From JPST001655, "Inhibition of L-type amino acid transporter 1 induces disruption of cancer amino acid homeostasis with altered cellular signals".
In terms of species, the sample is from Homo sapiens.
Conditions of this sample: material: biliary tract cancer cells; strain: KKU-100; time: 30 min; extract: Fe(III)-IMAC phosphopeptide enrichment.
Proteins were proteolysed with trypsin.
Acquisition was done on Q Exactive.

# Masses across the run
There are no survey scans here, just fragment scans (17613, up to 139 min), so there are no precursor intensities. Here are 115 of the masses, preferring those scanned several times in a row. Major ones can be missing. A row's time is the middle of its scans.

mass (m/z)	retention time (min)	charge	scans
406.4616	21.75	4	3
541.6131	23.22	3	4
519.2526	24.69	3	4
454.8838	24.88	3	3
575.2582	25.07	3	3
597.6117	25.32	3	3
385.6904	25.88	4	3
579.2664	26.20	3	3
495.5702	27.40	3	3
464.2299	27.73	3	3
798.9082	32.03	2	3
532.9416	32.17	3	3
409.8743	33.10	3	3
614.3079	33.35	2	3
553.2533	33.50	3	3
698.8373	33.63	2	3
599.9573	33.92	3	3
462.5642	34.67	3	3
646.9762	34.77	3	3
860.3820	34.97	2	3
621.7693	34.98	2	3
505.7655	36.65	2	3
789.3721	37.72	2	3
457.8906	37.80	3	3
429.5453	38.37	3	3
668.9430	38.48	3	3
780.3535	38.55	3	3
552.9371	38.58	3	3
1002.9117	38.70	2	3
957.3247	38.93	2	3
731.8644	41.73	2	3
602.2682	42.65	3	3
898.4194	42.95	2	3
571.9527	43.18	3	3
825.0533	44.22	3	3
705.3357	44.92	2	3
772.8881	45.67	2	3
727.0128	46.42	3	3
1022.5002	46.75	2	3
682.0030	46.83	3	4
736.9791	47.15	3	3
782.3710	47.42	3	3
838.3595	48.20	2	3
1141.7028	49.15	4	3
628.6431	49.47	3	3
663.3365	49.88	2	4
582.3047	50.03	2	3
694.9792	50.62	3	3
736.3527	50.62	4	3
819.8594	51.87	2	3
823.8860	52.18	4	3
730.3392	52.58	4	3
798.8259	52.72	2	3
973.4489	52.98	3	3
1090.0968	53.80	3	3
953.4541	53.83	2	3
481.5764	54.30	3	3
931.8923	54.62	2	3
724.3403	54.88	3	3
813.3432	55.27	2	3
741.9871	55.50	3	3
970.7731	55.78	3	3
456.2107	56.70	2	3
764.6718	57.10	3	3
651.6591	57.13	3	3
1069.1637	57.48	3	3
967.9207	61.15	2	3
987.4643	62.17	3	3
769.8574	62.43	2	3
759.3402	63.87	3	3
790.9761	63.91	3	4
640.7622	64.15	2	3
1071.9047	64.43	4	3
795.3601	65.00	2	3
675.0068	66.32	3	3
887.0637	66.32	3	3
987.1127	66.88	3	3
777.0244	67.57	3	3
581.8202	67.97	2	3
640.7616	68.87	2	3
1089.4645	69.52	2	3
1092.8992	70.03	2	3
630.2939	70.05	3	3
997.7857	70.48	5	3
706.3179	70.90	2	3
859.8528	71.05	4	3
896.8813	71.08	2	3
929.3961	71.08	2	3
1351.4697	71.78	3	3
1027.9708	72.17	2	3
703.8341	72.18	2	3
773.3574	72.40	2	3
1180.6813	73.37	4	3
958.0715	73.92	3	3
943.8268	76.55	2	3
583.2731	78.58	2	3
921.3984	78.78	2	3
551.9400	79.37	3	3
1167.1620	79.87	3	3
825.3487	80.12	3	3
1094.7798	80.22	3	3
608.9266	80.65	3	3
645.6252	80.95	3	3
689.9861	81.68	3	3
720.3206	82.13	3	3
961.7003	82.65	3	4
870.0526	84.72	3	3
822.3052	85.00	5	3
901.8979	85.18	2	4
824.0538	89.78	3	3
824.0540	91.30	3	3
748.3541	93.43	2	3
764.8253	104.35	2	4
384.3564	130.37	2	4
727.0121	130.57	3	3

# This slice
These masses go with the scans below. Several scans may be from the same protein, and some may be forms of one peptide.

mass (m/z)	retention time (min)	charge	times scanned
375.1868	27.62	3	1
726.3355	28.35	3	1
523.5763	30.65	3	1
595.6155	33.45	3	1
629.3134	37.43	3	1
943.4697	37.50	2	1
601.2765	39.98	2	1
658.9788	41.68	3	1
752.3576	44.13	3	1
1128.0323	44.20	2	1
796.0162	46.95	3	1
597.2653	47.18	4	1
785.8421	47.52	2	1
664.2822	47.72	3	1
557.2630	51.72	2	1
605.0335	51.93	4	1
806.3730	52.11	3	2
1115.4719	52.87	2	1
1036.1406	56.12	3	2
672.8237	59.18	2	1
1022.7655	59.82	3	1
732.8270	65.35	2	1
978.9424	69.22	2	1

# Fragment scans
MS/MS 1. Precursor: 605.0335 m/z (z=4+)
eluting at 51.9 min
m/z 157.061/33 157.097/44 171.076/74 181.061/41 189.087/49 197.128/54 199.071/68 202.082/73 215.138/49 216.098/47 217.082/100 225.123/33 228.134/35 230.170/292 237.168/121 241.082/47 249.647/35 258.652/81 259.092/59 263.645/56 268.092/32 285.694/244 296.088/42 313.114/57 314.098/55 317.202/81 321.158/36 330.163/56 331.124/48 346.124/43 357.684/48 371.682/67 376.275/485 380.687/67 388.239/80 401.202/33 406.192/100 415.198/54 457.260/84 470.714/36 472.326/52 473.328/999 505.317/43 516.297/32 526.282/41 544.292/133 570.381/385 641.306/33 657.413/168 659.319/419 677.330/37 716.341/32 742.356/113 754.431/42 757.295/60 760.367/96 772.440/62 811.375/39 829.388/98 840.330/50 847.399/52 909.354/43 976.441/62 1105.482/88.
Best candidate: [+229.1629]-SAS[+79.9663]SDTSEELNSQDSPPK[+229.1629]
Certainty: 0.85
Close rivals: [+229.1629]-SASS[+79.9663]DTSEELNSQDSPPK[+229.1629] 0.15
Too few site-determining ions to place the modification firmly.
Source protein: Na(+)/H(+) exchange regulatory cofactor NHE-RF1 (NHERF1, O14745)
Fragment annotation (best match): 171.076 int. TS-H2O | 189.087 int. TS | 199.071 int. DT-H2O | 202.082 int. NS | 216.098 int. SQ | 217.082 int. DT | 228.134 int. LN | 230.170 intact tag | 237.168 y2^2 | 241.082 int. EE-H2O | 259.092 int. EE | 285.694 y3^2 | 313.114 int. SQD-H2O | 317.202 b1 | 331.124 int. SQD | 346.124 int. SEE | 376.275 y1 | 388.239 b2 | 457.260 b3-H3PO4 | 473.328 y2 | 544.292 b4-H3PO4 | 570.381 y3 | 657.413 y4 | 659.319 b5-H3PO4 | 754.431 y5-H2O | 757.295 b5 | 760.367 b6-H3PO4 | 772.440 y5 | 840.330 b6-H2O | 847.399 b7-H3PO4 | 976.441 b8-H3PO4 | 1105.482 b9-H3PO4

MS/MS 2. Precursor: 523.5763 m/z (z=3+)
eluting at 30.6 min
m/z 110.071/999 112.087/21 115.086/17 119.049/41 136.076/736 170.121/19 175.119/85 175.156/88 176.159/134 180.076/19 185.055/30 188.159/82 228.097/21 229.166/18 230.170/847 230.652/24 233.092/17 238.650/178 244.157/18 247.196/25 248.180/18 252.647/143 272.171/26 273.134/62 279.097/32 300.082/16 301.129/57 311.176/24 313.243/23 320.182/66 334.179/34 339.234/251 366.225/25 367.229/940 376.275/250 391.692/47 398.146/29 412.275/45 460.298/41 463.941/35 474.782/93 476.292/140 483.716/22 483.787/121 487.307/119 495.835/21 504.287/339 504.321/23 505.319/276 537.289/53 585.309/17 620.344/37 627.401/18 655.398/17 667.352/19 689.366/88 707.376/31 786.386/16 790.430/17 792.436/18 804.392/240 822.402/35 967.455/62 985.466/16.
Best candidate: [+229.1629]-HHYDS[+79.9663]DEK[+229.1629]
Certainty: 0.99
Source protein: ATP-dependent RNA helicase DDX50 (DDX50, Q9BQ39)
Fragment annotation: 110.071 immonium H | 136.076 immonium Y | 230.170 intact tag | 244.157 y2-H2O^2 | 252.647 b2^2 | 273.134 int. HY-CO | 279.097 int. YD | 301.129 int. HY | 334.179 b3^2 | 339.234 a1 | 367.229 b1 | 376.275 y1 | 391.692 b4^2 | 476.292 a2 | 483.716 b6-H3PO4^2 | 487.307 y2-H2O | 504.287 b2 | 505.319 y2 | 620.344 y3 | 667.352 b3 | 689.366 y4-H3PO4 | 804.392 y5-H3PO4 | 967.455 y6-H3PO4

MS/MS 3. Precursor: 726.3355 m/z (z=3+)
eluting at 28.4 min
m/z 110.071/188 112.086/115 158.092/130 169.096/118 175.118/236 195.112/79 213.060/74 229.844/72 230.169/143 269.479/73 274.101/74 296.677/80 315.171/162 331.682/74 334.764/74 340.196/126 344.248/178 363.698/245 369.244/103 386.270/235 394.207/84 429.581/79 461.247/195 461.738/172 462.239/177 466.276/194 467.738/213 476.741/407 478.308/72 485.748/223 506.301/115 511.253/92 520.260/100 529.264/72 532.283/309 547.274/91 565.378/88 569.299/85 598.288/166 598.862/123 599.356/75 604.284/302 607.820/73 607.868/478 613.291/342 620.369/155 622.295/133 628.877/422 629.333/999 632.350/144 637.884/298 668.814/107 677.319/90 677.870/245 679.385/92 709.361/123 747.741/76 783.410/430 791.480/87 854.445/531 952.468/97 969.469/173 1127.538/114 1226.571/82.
Best candidate: [+229.1629]-RHS[+79.9663]STGDSADAGPPAAGSAR
Certainty: 0.80
Close rivals: [+229.1629]-RHSS[+79.9663]TGDSADAGPPAAGSAR 0.15
Too few site-determining ions to place the modification firmly.
Source protein: Capping protein-inhibiting regulator of actin dynamics (CRACD, Q6ZU35)
Fragment annotation (best match): 110.071 immonium H | 112.086 immonium R-NH3 | 158.092 y1-NH3 | 169.096 int. PA | 175.118 y1 | 195.112 int. PP | 230.169 intact tag | 274.101 int. TGD | 296.677 b3-H3PO4^2 | 315.171 y7^2 | 340.196 b4-H3PO4^2 | 363.698 y8^2 | 386.270 b1 | 394.207 int. PPAAG | 461.247 y5 | 476.741 b7-H3PO4^2 | 506.301 b2-NH3 | 520.260 b8-H3PO4^2 | 532.283 y6 | 613.291 b10-H3PO4^2 | 629.333 y7 | 677.319 b12-H3PO4^2 | 679.385 b4-H3PO4 | 709.361 y8-NH3 | 783.410 y9 | 854.445 y10 | 952.468 b7-H3PO4 | 969.469 y11 | 1127.538 y13

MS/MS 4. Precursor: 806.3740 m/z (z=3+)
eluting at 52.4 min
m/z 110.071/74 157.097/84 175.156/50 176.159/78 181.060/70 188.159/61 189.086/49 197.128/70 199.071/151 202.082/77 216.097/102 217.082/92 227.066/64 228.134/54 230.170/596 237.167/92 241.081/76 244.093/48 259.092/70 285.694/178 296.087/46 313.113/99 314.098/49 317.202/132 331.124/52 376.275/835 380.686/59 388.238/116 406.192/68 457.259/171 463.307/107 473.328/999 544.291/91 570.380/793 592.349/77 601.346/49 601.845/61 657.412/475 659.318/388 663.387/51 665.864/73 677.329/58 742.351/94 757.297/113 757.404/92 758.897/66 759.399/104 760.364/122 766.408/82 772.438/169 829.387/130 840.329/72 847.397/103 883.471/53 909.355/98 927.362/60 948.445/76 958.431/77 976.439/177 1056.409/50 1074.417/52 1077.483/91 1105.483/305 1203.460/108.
The same neutral mass as scan 1, at another charge and at about the same time. The peaks in common include that scan's b5, y1, y2, y2^2, y3, y3^2, y4 and y5.
Best candidate: [+229.1629]-SAS[+79.9663]SDTSEELNSQDSPPK[+229.1629]
Certainty: 0.75
Close rivals: [+229.1629]-SASS[+79.9663]DTSEELNSQDSPPK[+229.1629] 0.20
Too few site-determining ions to place the modification firmly.
Source protein: Na(+)/H(+) exchange regulatory cofactor NHE-RF1 (NHERF1, O14745)
Fragment annotation (best match): 189.086 int. TS | 199.071 int. DT-H2O | 202.082 int. NS | 216.097 int. SQ | 217.082 int. DT | 228.134 int. LN | 230.170 intact tag | 237.167 y2^2 | 241.081 int. EE-H2O | 244.093 int. QD | 259.092 int. EE | 285.694 y3^2 | 313.113 int. SQD-H2O | 317.202 b1 | 331.124 int. SQD | 376.275 y1 | 388.238 b2 | 457.259 b3-H3PO4 | 473.328 y2 | 544.291 b4-H3PO4 | 570.380 y3 | 657.412 y4 | 659.318 b5-H3PO4 | 757.297 b5 | 760.364 b6-H3PO4 | 772.438 y5 | 840.329 b6-H2O | 847.397 b7-H3PO4 | 883.471 y6-NH3 | 927.362 b7-H2O | 976.439 b8-H3PO4 | 1056.409 b8-H2O | 1074.417 b8 | 1105.483 b9-H3PO4 | 1203.460 b9

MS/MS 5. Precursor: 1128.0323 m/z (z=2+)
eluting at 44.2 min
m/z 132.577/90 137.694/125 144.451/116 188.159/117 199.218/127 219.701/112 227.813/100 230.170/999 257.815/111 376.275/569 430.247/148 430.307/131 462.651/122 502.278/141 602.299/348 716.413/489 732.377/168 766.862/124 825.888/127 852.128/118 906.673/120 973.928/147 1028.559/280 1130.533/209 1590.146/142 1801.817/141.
Best candidate: [+229.1629]-AEGDSAGTAGT[+79.9663]PGGTPAGDK[+229.1629]
Certainty: 0.40
Close rivals: [+229.1629]-AEGDS[+79.9663]AGTAGTPGGTPAGDK[+229.1629] 0.35; [+229.1629]-AEGDSAGT[+79.9663]AGTPGGTPAGDK[+229.1629] 0.10
Too few site-determining ions to place the modification firmly.
Source protein: SWI/SNF-related matrix-associated actin-dependent regulator of chromatin subfamily D member 2 (SMARCD2, Q92925)
Fragment annotation (best match): 230.170 intact tag | 376.275 y1 | 430.247 b2 | 602.299 b4 | 716.413 y5 | 1028.559 y9

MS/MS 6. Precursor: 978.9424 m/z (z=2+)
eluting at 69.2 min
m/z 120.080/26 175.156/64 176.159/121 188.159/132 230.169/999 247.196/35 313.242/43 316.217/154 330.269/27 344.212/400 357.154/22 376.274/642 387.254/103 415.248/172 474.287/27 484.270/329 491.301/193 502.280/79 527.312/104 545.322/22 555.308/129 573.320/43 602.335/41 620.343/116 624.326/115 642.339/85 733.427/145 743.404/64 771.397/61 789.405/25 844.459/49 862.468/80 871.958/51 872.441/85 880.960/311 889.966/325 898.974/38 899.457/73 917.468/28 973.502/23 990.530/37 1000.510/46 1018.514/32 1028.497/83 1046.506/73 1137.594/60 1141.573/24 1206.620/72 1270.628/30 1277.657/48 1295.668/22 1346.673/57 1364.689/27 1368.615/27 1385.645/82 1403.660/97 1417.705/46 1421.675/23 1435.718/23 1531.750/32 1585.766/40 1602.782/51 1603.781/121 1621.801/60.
Best candidate: [+229.1629]-NAS[+79.9663]AS[+79.9663]FQELEDK[+229.1629]
Certainty: 0.99
Source protein: DnaJ homolog subfamily C member 2 (DNAJC2, Q99543)
Fragment annotation: 120.080 immonium F | 230.169 intact tag | 316.217 a1 | 344.212 b1 | 376.274 y1 | 387.254 a2 | 415.248 b2 | 484.270 b3-H3PO4 | 491.301 y2 | 555.308 b4-H3PO4 | 602.335 y3-H2O | 620.343 y3 | 733.427 y4 | 844.459 y5-H2O | 862.468 y5 | 973.502 y6-NH3 | 990.530 y6 | 1137.594 y7 | 1206.620 y8-H3PO4 | 1277.657 y9-H3PO4

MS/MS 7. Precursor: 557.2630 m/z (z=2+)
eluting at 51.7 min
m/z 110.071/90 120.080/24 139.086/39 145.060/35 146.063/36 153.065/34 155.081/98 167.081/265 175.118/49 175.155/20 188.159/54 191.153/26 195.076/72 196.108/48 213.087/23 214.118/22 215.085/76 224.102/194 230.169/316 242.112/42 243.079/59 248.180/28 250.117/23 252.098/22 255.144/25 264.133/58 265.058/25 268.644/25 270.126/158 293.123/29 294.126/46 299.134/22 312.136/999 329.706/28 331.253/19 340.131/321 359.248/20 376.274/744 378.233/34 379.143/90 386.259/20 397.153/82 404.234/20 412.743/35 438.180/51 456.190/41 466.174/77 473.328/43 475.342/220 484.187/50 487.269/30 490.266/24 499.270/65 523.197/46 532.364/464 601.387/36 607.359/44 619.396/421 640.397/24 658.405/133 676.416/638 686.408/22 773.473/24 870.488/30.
Best candidate: [+42.0106]-MS[+79.9663]PGSGVK[+229.1629]
Certainty: 0.99
Source protein: Centriole, cilia and spindle-associated protein (CCSAP, Q6IQ19)
Fragment annotation: 145.060 int. GS | 146.063 a1 | 155.081 int. PG | 224.102 int. PGS-H2O | 230.169 intact tag | 242.112 int. PGS | 243.079 b2-H3PO4 | 265.058 int. S[+79.9663]P | 299.134 int. PGSG | 329.706 y5-H2O^2 | 340.131 b3-H3PO4 | 359.248 y1-NH3 | 376.274 y1 | 378.233 y6-H2O^2 | 397.153 b4-H3PO4 | 475.342 y2 | 484.187 b5-H3PO4 | 532.364 y3 | 601.387 y4-H2O | 619.396 y4 | 658.405 y5-H2O | 676.416 y5 | 773.473 y6

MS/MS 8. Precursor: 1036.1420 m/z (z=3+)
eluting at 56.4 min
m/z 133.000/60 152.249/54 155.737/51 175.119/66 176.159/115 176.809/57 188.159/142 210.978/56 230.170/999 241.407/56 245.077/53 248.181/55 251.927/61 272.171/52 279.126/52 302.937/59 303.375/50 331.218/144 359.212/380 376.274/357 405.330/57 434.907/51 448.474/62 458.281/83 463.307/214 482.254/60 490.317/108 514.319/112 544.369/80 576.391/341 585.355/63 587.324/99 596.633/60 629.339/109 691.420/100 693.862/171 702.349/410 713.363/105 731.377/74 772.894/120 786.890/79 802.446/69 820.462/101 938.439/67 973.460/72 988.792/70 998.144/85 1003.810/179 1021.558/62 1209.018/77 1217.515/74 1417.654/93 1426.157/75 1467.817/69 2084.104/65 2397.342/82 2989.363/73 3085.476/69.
Best candidate: unassigned

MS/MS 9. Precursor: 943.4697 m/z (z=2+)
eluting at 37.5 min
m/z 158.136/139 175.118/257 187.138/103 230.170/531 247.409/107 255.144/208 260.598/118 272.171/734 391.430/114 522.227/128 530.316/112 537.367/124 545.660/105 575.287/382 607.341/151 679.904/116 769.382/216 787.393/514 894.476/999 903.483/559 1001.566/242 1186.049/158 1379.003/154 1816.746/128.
Best candidate: [+229.1629]-ETDK[+229.1629]S[+79.9663]PTSTEPR
Certainty: 0.90
Source protein: Centriole, cilia and spindle-associated protein (CCSAP, Q6IQ19)
Fragment annotation: 175.118 y1 | 230.170 intact tag | 255.144 y2-NH3 | 272.171 y2 | 575.287 b3 | 607.341 y9-H3PO4^2 | 769.382 y7-H2O | 787.393 y7 | 894.476 parent-H3PO4^2 | 1001.566 b5-H3PO4

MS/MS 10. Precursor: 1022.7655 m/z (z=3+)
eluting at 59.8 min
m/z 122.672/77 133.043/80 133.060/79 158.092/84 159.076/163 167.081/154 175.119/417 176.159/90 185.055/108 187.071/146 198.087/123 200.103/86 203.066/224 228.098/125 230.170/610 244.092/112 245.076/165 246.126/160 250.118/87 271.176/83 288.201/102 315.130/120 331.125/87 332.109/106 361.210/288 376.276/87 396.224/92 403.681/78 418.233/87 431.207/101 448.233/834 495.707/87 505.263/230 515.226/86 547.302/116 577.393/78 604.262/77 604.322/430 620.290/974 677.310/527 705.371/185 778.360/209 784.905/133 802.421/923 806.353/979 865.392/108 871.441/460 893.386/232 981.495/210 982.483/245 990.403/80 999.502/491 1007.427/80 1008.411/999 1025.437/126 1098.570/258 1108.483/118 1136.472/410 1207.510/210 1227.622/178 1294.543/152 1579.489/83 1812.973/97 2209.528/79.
Best candidate: [+229.1629]-MGSDGESDQASGTSSDEVQS[+79.9663]PTGVC[+57.0215]LR
Certainty: 0.99
Source protein: Cyclin-dependent kinase 17 (CDK17, Q00537)
Fragment annotation: 133.043 immonium C(cam) | 158.092 y1-NH3 | 159.076 int. AS | 175.119 y1 | 185.055 int. SD-H2O | 187.071 int. GE | 200.103 int. QA | 203.066 int. SD | 230.170 intact tag | 244.092 int. DQ | 245.076 int. DE | 271.176 y2-NH3 | 288.201 y2 | 315.130 int. DQA | 331.125 int. SDQ | 332.109 int. ESD | 361.210 b1 | 418.233 b2 | 431.207 y3-NH3 | 448.233 y3 | 505.263 b3 | 515.226 int. PTGVC[+57.0215] | 547.302 y4 | 604.322 y5 | 620.290 b4 | 677.310 b5 | 705.371 y6 | 778.360 a6 | 802.421 y7 | 806.353 b6 | 865.392 a7 | 871.441 y8-H3PO4 | 893.386 b7 | 990.403 b8-H2O | 999.502 y9-H3PO4 | 1008.411 b8 | 1098.570 y10-H3PO4 | 1108.483 a9 | 1136.472 b9 | 1207.510 b10 | 1227.622 y11-H3PO4 | 1294.543 b11

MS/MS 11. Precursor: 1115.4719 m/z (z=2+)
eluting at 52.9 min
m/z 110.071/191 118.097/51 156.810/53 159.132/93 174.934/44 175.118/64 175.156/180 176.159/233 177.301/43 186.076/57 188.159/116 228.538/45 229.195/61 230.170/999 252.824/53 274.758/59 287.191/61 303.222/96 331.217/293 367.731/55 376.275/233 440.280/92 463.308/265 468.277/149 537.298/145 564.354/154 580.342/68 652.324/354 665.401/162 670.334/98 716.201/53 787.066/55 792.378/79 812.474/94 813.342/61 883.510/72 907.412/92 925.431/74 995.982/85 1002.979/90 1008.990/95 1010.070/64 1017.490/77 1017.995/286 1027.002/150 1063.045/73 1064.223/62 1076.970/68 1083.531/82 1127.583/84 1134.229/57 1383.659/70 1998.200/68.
Best candidate: [+229.1629]-THS[+79.9663]DAS[+79.9663]DDEAFTTSK[+229.1629]
Certainty: 0.99
Source protein: Rho GTPase-activating protein 5 (ARHGAP5, Q13017)
Fragment annotation: 110.071 immonium H | 230.170 intact tag | 303.222 a1 | 331.217 b1 | 376.275 y1 | 440.280 a2 | 463.308 y2 | 468.277 b2 | 537.298 b3-H3PO4 | 564.354 y3 | 652.324 b4-H3PO4 | 665.401 y4 | 812.474 y5 | 883.510 y6 | 1127.583 y8

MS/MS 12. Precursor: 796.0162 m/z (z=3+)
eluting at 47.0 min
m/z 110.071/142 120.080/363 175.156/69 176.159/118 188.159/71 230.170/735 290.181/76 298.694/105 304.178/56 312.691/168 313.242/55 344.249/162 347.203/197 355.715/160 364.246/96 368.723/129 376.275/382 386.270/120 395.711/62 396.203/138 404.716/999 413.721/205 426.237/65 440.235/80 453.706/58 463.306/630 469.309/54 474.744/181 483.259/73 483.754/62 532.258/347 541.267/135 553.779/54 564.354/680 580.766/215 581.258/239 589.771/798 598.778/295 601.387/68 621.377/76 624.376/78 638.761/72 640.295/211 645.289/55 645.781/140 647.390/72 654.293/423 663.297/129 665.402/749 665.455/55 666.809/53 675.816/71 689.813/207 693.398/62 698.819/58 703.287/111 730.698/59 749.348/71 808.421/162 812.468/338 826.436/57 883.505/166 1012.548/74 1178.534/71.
Relative to scan 11, this peptide measures about 156.10 Da heavier. The peaks in common include that scan's y1, y2, y3, y4, y5 and y6. Moved by the same mass: that scan's b2 to 624.376 (b3 here).
Best candidate: [+229.1629]-RTHS[+79.9663]DAS[+79.9663]DDEAFTTSK[+229.1629]
Certainty: 0.98
Source protein: Rho GTPase-activating protein 5 (ARHGAP5, Q13017)
Fragment annotation: 110.071 immonium H | 120.080 immonium F | 230.170 intact tag | 304.178 b3-NH3^2 | 312.691 b3^2 | 347.203 b4-H3PO4^2 | 376.275 y1 | 386.270 b1 | 404.716 b5-H3PO4^2 | 440.235 b6-H3PO4^2 | 453.706 b5^2 | 463.306 y2 | 469.309 b2-H2O | 564.354 y3 | 624.376 b3 | 638.761 b9-H3PO4^2 | 647.390 y4-H2O | 665.402 y4 | 693.398 b4-H3PO4 | 703.287 b10-H3PO4^2 | 749.348 y12-H3PO4^2 | 808.421 b5-H3PO4 | 812.468 y5 | 883.505 y6 | 1012.548 y7

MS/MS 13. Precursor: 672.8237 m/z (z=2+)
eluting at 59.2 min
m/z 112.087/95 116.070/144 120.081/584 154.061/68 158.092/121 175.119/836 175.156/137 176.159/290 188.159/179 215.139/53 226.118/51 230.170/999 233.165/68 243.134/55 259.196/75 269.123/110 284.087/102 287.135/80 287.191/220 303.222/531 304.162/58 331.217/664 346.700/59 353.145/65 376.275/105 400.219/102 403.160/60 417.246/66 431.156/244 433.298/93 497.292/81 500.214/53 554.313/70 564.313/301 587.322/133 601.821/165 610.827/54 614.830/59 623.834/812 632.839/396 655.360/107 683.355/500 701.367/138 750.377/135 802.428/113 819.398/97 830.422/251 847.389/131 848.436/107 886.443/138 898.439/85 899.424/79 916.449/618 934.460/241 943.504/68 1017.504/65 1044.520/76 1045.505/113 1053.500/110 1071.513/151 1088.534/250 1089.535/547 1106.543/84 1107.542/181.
Best candidate: [+229.1629]-TPS[+79.9663]GEFLER
Certainty: 0.98
Source protein: FAS-associated factor 1 (FAF1, Q9UNN5)
Fragment annotation: 112.087 immonium R-NH3 | 120.081 immonium F | 158.092 y1-NH3 | 175.119 y1 | 215.139 int. LE-CO | 230.170 intact tag | 243.134 int. LE | 287.135 y2-NH3 | 303.222 a1 | 304.162 y2 | 331.217 b1 | 400.219 y3-NH3 | 417.246 y3 | 497.292 b3-H3PO4 | 554.313 b4-H3PO4 | 564.313 y4 | 623.834 parent-H3PO4^2 | 683.355 b5-H3PO4 | 750.377 y6 | 819.398 y7-H3PO4 | 830.422 b6-H3PO4 | 916.449 y8-H3PO4 | 943.504 b7-H3PO4

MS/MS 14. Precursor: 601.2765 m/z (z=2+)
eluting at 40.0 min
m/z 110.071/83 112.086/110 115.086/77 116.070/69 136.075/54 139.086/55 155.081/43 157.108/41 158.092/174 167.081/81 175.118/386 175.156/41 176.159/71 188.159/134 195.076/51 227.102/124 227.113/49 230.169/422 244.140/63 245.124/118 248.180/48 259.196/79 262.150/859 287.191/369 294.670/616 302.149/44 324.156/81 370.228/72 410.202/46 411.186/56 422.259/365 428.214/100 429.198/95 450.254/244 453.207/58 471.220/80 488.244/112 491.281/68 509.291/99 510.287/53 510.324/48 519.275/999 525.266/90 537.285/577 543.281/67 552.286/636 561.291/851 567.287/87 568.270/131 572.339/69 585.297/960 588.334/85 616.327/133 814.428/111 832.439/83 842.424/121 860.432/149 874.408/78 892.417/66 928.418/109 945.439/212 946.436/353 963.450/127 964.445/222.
Best candidate: [+229.1629]-GYS[+79.9663]PPESR
Certainty: 0.99
Source protein: Isoform 3 of E3 ubiquitin-protein ligase TRIP12 (TRIP12, Q14669-3)
Fragment annotation: 112.086 immonium R-NH3 | 136.075 immonium Y | 157.108 y1-H2O | 158.092 y1-NH3 | 175.118 y1 | 227.102 int. PE | 230.169 intact tag | 244.140 y2-H2O | 245.124 y2-NH3 | 259.196 a1 | 262.150 y2 | 287.191 b1 | 324.156 int. PPE | 411.186 int. PPES | 422.259 a2 | 450.254 b2 | 471.220 y4-NH3 | 488.244 y4 | 519.275 b3-H3PO4 | 552.286 parent-H3PO4^2 | 567.287 y5-H2O | 568.270 y5-NH3 | 585.297 y5 | 616.327 b4-H3PO4 | 842.424 b6-H3PO4

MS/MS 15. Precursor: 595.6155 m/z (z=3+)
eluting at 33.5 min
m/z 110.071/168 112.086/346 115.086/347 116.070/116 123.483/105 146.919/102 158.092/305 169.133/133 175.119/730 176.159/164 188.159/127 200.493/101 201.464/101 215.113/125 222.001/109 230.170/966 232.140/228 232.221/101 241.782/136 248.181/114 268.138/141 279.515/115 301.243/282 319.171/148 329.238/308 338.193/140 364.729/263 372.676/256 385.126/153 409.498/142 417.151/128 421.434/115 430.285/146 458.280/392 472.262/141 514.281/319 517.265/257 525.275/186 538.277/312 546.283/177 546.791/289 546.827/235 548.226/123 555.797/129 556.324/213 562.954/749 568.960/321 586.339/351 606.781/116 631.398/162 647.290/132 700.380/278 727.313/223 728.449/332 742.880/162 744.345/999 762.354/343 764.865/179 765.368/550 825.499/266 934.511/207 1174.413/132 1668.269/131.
Best candidate: [+229.1629]-VEQNSRPVS[+79.9663]C[+57.0215]SGR
Certainty: 0.75
Close rivals: [+229.1629]-VEQNSRPVSC[+57.0215]S[+79.9663]GR 0.20
Too few site-determining ions to place the modification firmly.
Source protein: Actin nucleation-promoting factor WASL (WASL, O00401)
Fragment annotation (best match): 112.086 immonium R-NH3 | 158.092 y1-NH3 | 175.119 y1 | 215.113 y2-NH3 | 230.170 intact tag | 232.140 y2 | 301.243 a1 | 319.171 y3 | 329.238 b1 | 372.676 y7-H3PO4^2 | 430.285 a2 | 458.280 b2 | 472.262 b6^2 | 548.226 y5-H3PO4 | 562.954 parent-H3PO4^3 | 586.339 b3 | 647.290 y6-H3PO4 | 700.380 b4 | 744.345 y7-H3PO4

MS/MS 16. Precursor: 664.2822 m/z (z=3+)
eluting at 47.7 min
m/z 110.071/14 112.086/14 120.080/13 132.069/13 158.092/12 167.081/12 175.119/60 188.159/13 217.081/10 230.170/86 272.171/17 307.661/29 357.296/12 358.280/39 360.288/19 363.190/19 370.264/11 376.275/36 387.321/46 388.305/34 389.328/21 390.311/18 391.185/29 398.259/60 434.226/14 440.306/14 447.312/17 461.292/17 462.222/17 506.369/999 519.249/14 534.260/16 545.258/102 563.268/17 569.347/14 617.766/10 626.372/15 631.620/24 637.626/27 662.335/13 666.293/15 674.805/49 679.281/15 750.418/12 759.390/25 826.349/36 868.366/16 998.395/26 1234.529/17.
Best candidate: [+229.1629]-C[+57.0215]AT[+79.9663]PPRGDFC[+57.0215]GGTER with an M+1 precursor
Certainty: 0.90
Source protein: Protein Mis18-beta (OIP5, O43482)
Fragment annotation: 112.086 immonium R-NH3 | 120.080 immonium F | 158.092 y1-NH3 | 175.119 y1 | 230.170 intact tag | 519.249 y5 | 617.766 y11-NH3^2 | 666.293 y12-NH3^2 | 674.805 y12^2 | 679.281 y6 | 826.349 y7 | 998.395 y9 | 1234.529 y11-NH3

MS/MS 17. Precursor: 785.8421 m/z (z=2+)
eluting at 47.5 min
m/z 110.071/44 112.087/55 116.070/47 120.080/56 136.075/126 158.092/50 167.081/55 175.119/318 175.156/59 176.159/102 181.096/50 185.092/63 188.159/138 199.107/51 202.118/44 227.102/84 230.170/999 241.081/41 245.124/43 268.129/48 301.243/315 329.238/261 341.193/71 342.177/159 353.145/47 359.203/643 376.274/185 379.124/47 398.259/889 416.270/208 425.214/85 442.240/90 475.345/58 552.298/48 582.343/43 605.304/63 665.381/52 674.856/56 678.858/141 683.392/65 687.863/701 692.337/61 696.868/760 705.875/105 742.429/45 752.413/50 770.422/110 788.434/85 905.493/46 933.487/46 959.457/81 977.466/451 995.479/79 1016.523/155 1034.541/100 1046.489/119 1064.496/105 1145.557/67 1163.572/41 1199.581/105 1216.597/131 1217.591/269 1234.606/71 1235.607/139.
Best candidate: [+229.1629]-VS[+79.9663]PSTSYT[+79.9663]PSR
Certainty: 0.90
Close rivals: [+229.1629]-VSPS[+79.9663]TSYT[+79.9663]PSR 0.05
Too few site-determining ions to place the modification firmly.
Source protein: Mini-chromosome maintenance complex-binding protein (MCMBP, Q9BTE3)
Fragment annotation (best match): 112.087 immonium R-NH3 | 136.075 immonium Y | 158.092 y1-NH3 | 175.119 y1 | 230.170 intact tag | 245.124 y2-NH3 | 301.243 a1 | 329.238 b1 | 341.193 y3-H2O | 342.177 y3-NH3 | 359.203 y3 | 398.259 b2-H3PO4 | 442.240 y4-H3PO4 | 582.343 b4-H3PO4 | 605.304 y5-H3PO4 | 683.392 b5-H3PO4 | 692.337 y6-H3PO4 | 770.422 b6-H3PO4 | 933.487 b7-H3PO4 | 977.466 y9-H3PO4

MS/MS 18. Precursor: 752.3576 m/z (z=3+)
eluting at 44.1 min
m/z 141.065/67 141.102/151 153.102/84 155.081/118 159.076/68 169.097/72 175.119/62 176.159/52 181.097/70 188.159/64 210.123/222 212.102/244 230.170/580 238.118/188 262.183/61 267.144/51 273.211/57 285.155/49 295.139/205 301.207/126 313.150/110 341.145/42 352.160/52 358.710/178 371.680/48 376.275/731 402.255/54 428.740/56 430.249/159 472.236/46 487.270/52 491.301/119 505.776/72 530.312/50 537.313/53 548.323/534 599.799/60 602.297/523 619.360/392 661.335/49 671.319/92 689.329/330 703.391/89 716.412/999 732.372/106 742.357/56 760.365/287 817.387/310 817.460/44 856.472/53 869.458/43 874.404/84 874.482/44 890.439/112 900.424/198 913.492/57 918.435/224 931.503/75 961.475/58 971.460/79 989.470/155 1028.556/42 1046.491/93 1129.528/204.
Best candidate: [+229.1629]-AEGDSAGTAGT[+79.9663]PGGTPAGDK[+229.1629]
Certainty: 0.99
Source protein: SWI/SNF-related matrix-associated actin-dependent regulator of chromatin subfamily D member 2 (SMARCD2, Q92925)
Fragment annotation: 141.065 int. SA-H2O | 141.102 int. PA-CO | 155.081 int. PG | 159.076 int. SA | 169.097 int. PA | 212.102 int. PGG | 230.170 intact tag | 273.211 a1 | 301.207 b1 | 313.150 int. PGGT | 341.145 int. PAGD | 358.710 y5^2 | 376.275 y1 | 402.255 a2 | 428.740 y7-H2O^2 | 430.249 b2 | 487.270 b3 | 491.301 y2 | 505.776 y9-H2O^2 | 530.312 y3-H2O | 548.323 y3 | 602.297 b4 | 619.360 y4 | 661.335 a5 | 671.319 b5-H2O | 689.329 b5 | 716.412 y5 | 732.372 a6 | 742.357 b6-H2O | 760.365 b6 | 817.387 b7 | 817.460 y6 | 856.472 y7-H2O | 874.482 y7 | 890.439 a8 | 900.424 b8-H2O | 913.492 y8-H2O | 918.435 b8 | 931.503 y8 | 961.475 a9 | 971.460 b9-H2O | 989.470 b9 | 1028.556 y9 | 1046.491 b10 | 1129.528 b11-H3PO4

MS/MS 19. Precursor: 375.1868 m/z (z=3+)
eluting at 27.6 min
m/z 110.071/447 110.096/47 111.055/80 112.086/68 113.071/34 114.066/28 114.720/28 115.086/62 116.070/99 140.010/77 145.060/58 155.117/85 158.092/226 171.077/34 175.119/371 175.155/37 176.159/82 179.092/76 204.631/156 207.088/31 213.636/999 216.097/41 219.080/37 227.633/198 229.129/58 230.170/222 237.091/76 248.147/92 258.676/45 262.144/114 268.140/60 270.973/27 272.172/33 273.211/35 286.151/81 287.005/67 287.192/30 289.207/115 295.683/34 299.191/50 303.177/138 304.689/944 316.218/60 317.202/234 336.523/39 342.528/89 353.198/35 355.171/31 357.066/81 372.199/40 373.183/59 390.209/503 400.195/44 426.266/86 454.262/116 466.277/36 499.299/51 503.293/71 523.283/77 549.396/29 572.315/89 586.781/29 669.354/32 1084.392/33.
Best candidate: [+229.1629]-SHS[+79.9663]LSGAR
Certainty: 0.99
Source protein: Transmembrane protein 184B (TMEM184B, Q9Y519)
Fragment annotation: 110.071 immonium H | 112.086 immonium R-NH3 | 145.060 int. SG | 158.092 y1-NH3 | 175.119 y1 | 216.097 int. SGA | 227.633 b2^2 | 229.129 y2-NH3 | 230.170 intact tag | 262.144 b3-H3PO4^2 | 286.151 y3-NH3 | 289.207 a1 | 303.177 y3 | 317.202 b1 | 342.528 parent-H3PO4^3 | 372.199 y4-H2O | 373.183 y4-NH3 | 390.209 y4 | 426.266 a2 | 454.262 b2 | 503.293 y5 | 523.283 b3-H3PO4 | 572.315 y6-H3PO4

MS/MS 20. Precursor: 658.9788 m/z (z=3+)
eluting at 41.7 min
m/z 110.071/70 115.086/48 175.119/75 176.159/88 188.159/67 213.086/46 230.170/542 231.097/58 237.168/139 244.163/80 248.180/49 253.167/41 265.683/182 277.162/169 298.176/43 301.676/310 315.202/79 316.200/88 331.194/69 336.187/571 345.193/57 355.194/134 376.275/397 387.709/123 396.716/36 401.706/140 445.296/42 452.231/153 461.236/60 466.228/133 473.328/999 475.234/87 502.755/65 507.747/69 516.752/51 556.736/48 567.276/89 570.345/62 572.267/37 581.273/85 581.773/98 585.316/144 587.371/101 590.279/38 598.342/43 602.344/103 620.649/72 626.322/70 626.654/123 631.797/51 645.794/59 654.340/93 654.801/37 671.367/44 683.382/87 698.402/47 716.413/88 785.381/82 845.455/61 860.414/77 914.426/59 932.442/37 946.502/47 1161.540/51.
Best candidate: [+229.1629]-TRDS[+79.9663]METEENPK[+229.1629]
Certainty: 0.99
Source protein: Solute carrier family 22 member 4 (SLC22A4, Q9H015)
Fragment annotation: 213.086 int. ET-H2O | 230.170 intact tag | 231.097 int. ET | 237.168 y2^2 | 244.163 b2^2 | 301.676 b3^2 | 336.187 b4-H3PO4^2 | 376.275 y1 | 401.706 b5-H3PO4^2 | 466.228 b6-H3PO4^2 | 473.328 y2 | 516.752 b7-H3PO4^2 | 556.736 b7-H2O^2 | 570.345 y3-NH3 | 581.273 b8-H3PO4^2 | 581.773 b8-H3PO4^2 M+1 | 585.316 b3-NH3 | 587.371 y3 | 602.344 b3 | 626.322 parent-H3PO4^3 | 626.654 parent-H3PO4^3 M+1 | 645.794 b9-H3PO4^2 | 671.367 b4-H3PO4 | 698.402 y4-H2O | 716.413 y4 | 845.455 y5 | 946.502 y6 | 1161.540 b8-H3PO4

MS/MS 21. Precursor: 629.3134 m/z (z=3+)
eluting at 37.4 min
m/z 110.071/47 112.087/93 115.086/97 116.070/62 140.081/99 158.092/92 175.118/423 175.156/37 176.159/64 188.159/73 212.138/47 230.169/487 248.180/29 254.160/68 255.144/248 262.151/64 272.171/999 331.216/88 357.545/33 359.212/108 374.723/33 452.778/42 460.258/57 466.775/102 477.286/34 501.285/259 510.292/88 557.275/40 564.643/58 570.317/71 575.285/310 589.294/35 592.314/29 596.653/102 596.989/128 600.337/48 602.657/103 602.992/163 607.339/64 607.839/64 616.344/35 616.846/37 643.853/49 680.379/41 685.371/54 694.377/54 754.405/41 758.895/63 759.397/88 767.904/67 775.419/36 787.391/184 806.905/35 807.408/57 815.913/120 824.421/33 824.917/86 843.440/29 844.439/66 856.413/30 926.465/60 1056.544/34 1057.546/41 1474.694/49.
The same neutral mass as scan 9, in a different charge state and at about the same time. Shared peaks include that scan's b3, y1, y2 and y7.
Best candidate: [+229.1629]-ETDK[+229.1629]S[+79.9663]PTSTEPR
Certainty: 0.99
Source protein: Centriole, cilia and spindle-associated protein (CCSAP, Q6IQ19)
Fragment annotation: 112.087 immonium R-NH3 | 158.092 y1-NH3 | 175.118 y1 | 230.169 intact tag | 254.160 y2-H2O | 255.144 y2-NH3 | 272.171 y2 | 331.216 a1 | 359.212 b1 | 460.258 b2 | 466.775 b4^2 | 501.285 b5-H3PO4^2 | 557.275 b3-H2O | 575.285 b3 | 589.294 y5 | 596.653 parent-H3PO4^3 | 596.989 parent-H3PO4^3 M+1 | 600.337 b7-H3PO4^2 | 607.339 y9-H3PO4^2 | 607.839 y9-H3PO4^2 M+1 | 643.853 b8-H3PO4^2 | 694.377 b9-H3PO4^2 | 758.895 b10-H3PO4^2 | 759.397 b10-H3PO4^2 M+1 | 787.391 y7 | 856.413 b11^2

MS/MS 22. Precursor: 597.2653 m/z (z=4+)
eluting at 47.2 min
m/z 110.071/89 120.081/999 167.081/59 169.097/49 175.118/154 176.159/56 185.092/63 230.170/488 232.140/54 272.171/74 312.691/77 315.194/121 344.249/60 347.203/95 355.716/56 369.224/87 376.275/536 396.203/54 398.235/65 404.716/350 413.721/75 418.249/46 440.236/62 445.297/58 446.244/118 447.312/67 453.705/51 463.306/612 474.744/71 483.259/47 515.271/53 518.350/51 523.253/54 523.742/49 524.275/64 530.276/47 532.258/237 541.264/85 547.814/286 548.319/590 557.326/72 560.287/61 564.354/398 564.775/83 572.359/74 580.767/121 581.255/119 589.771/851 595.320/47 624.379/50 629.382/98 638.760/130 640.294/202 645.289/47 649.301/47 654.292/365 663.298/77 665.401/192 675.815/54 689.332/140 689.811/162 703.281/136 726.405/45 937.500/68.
The same neutral mass as scan 12, in a different charge state and at about the same time. Recurring here: scan 12's b3, b3^2, b5^2, y1, y2, y3 and y4.
Best candidate: [+229.1629]-RTHS[+79.9663]DAS[+79.9663]DDEAFTTSK[+229.1629]
Certainty: 0.98
Source protein: Rho GTPase-activating protein 5 (ARHGAP5, Q13017)
Fragment annotation: 110.071 immonium H | 120.081 immonium F | 230.170 intact tag | 312.691 b3^2 | 347.203 b4-H3PO4^2 | 376.275 y1 | 404.716 b5-H3PO4^2 | 440.236 b6-H3PO4^2 | 445.297 y2-H2O | 453.705 b5^2 | 463.306 y2 | 564.354 y3 | 624.379 b3 | 638.760 b9-H3PO4^2 | 665.401 y4 | 703.281 b10-H3PO4^2

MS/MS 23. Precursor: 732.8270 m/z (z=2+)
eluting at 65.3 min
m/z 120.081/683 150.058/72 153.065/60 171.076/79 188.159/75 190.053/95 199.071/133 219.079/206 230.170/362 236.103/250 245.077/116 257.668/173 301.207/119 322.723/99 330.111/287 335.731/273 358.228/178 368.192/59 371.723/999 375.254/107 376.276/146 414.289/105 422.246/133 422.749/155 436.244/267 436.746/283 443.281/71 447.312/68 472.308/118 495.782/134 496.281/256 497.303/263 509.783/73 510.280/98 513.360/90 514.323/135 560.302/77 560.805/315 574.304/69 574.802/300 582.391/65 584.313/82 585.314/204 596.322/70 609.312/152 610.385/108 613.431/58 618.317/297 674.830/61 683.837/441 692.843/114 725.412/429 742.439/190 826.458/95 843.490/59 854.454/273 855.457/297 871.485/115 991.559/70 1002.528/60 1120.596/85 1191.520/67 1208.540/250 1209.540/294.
Best candidate: [+229.1629]-QRIDEFES[+79.9663]M with an M+1 precursor
Certainty: 0.85
Source protein: Moesin (MSN, P26038) (or a close relative)
Fragment annotation: 120.081 immonium F | 150.058 y1 | 219.079 y2-H3PO4 | 230.170 intact tag | 358.228 b1 | 371.723 b4^2 | 436.244 b5^2 | 436.746 b5^2 M+1 | 497.303 b2-NH3 | 509.783 b6^2 | 514.323 b2 | 574.304 b7^2 | 574.802 b7^2 M+1 | 610.385 b3-NH3 | 725.412 b4-NH3 | 742.439 b4 | 843.490 a5 | 854.454 b5-NH3 | 855.457 b5-NH3 M+1 | 871.485 b5

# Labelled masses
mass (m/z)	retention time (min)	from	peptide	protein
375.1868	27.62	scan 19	[+229.1629]-SHS[+79.9663]LSGAR	TMEM184B
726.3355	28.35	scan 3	[+229.1629]-RHS[+79.9663]STGDSADAGPPAAGSAR (site uncertain)	CRACD
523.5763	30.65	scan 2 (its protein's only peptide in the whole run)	[+229.1629]-HHYDS[+79.9663]DEK[+229.1629]	DDX50 (rests on one peptide)
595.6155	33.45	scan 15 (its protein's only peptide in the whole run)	[+229.1629]-VEQNSRPVS[+79.9663]C[+57.0215]SGR (site uncertain)	WASL (rests on one peptide)
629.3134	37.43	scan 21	[+229.1629]-ETDK[+229.1629]S[+79.9663]PTSTEPR	CCSAP
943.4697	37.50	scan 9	[+229.1629]-ETDK[+229.1629]S[+79.9663]PTSTEPR	CCSAP
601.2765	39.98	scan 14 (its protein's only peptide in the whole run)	[+229.1629]-GYS[+79.9663]PPESR	TRIP12 (rests on one peptide)
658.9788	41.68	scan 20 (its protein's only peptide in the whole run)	[+229.1629]-TRDS[+79.9663]METEENPK[+229.1629]	SLC22A4 (rests on one peptide)
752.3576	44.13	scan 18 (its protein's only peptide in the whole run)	[+229.1629]-AEGDSAGTAGT[+79.9663]PGGTPAGDK[+229.1629]	SMARCD2 (rests on one peptide)
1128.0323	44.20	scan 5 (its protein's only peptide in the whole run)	[+229.1629]-AEGDSAGTAGT[+79.9663]PGGTPAGDK[+229.1629] (site uncertain)	SMARCD2 (rests on one peptide)
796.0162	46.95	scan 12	[+229.1629]-RTHS[+79.9663]DAS[+79.9663]DDEAFTTSK[+229.1629]	ARHGAP5
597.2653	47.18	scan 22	[+229.1629]-RTHS[+79.9663]DAS[+79.9663]DDEAFTTSK[+229.1629]	ARHGAP5
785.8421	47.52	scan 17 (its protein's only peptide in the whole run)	[+229.1629]-VS[+79.9663]PSTSYT[+79.9663]PSR (site uncertain)	MCMBP (rests on one peptide)
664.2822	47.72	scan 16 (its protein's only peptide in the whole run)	[+229.1629]-C[+57.0215]AT[+79.9663]PPRGDFC[+57.0215]GGTER with an M+1 precursor	OIP5 (rests on one peptide)
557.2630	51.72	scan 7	[+42.0106]-MS[+79.9663]PGSGVK[+229.1629]	CCSAP
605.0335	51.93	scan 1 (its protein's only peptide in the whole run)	[+229.1629]-SAS[+79.9663]SDTSEELNSQDSPPK[+229.1629] (site uncertain)	NHERF1 (rests on one peptide)
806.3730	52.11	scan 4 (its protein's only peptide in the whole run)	[+229.1629]-SAS[+79.9663]SDTSEELNSQDSPPK[+229.1629] (site uncertain)	NHERF1 (rests on one peptide)
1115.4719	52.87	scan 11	[+229.1629]-THS[+79.9663]DAS[+79.9663]DDEAFTTSK[+229.1629]	ARHGAP5
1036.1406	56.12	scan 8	unknown	-
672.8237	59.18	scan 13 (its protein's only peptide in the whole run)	[+229.1629]-TPS[+79.9663]GEFLER	FAF1 (rests on one peptide)
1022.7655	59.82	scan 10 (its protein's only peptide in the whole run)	[+229.1629]-MGSDGESDQASGTSSDEVQS[+79.9663]PTGVC[+57.0215]LR	CDK17 (rests on one peptide)
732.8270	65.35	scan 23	[+229.1629]-QRIDEFES[+79.9663]M with an M+1 precursor	MSN (or a close relative)
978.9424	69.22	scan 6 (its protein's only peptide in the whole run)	[+229.1629]-NAS[+79.9663]AS[+79.9663]FQELEDK[+229.1629]	DNAJC2 (rests on one peptide)

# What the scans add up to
- Scans 7, 9 and 21: 2 peptides of Centriole, cilia and spindle-associated protein (CCSAP, Q6IQ19). These scans cover residues 1-8 and 141-152 of its 270 residues.
- Scans 11, 12 and 22: 2 peptides of Rho GTPase-activating protein 5 (ARHGAP5, Q13017). These scans cover residues 1170-1185 of its 1502 residues.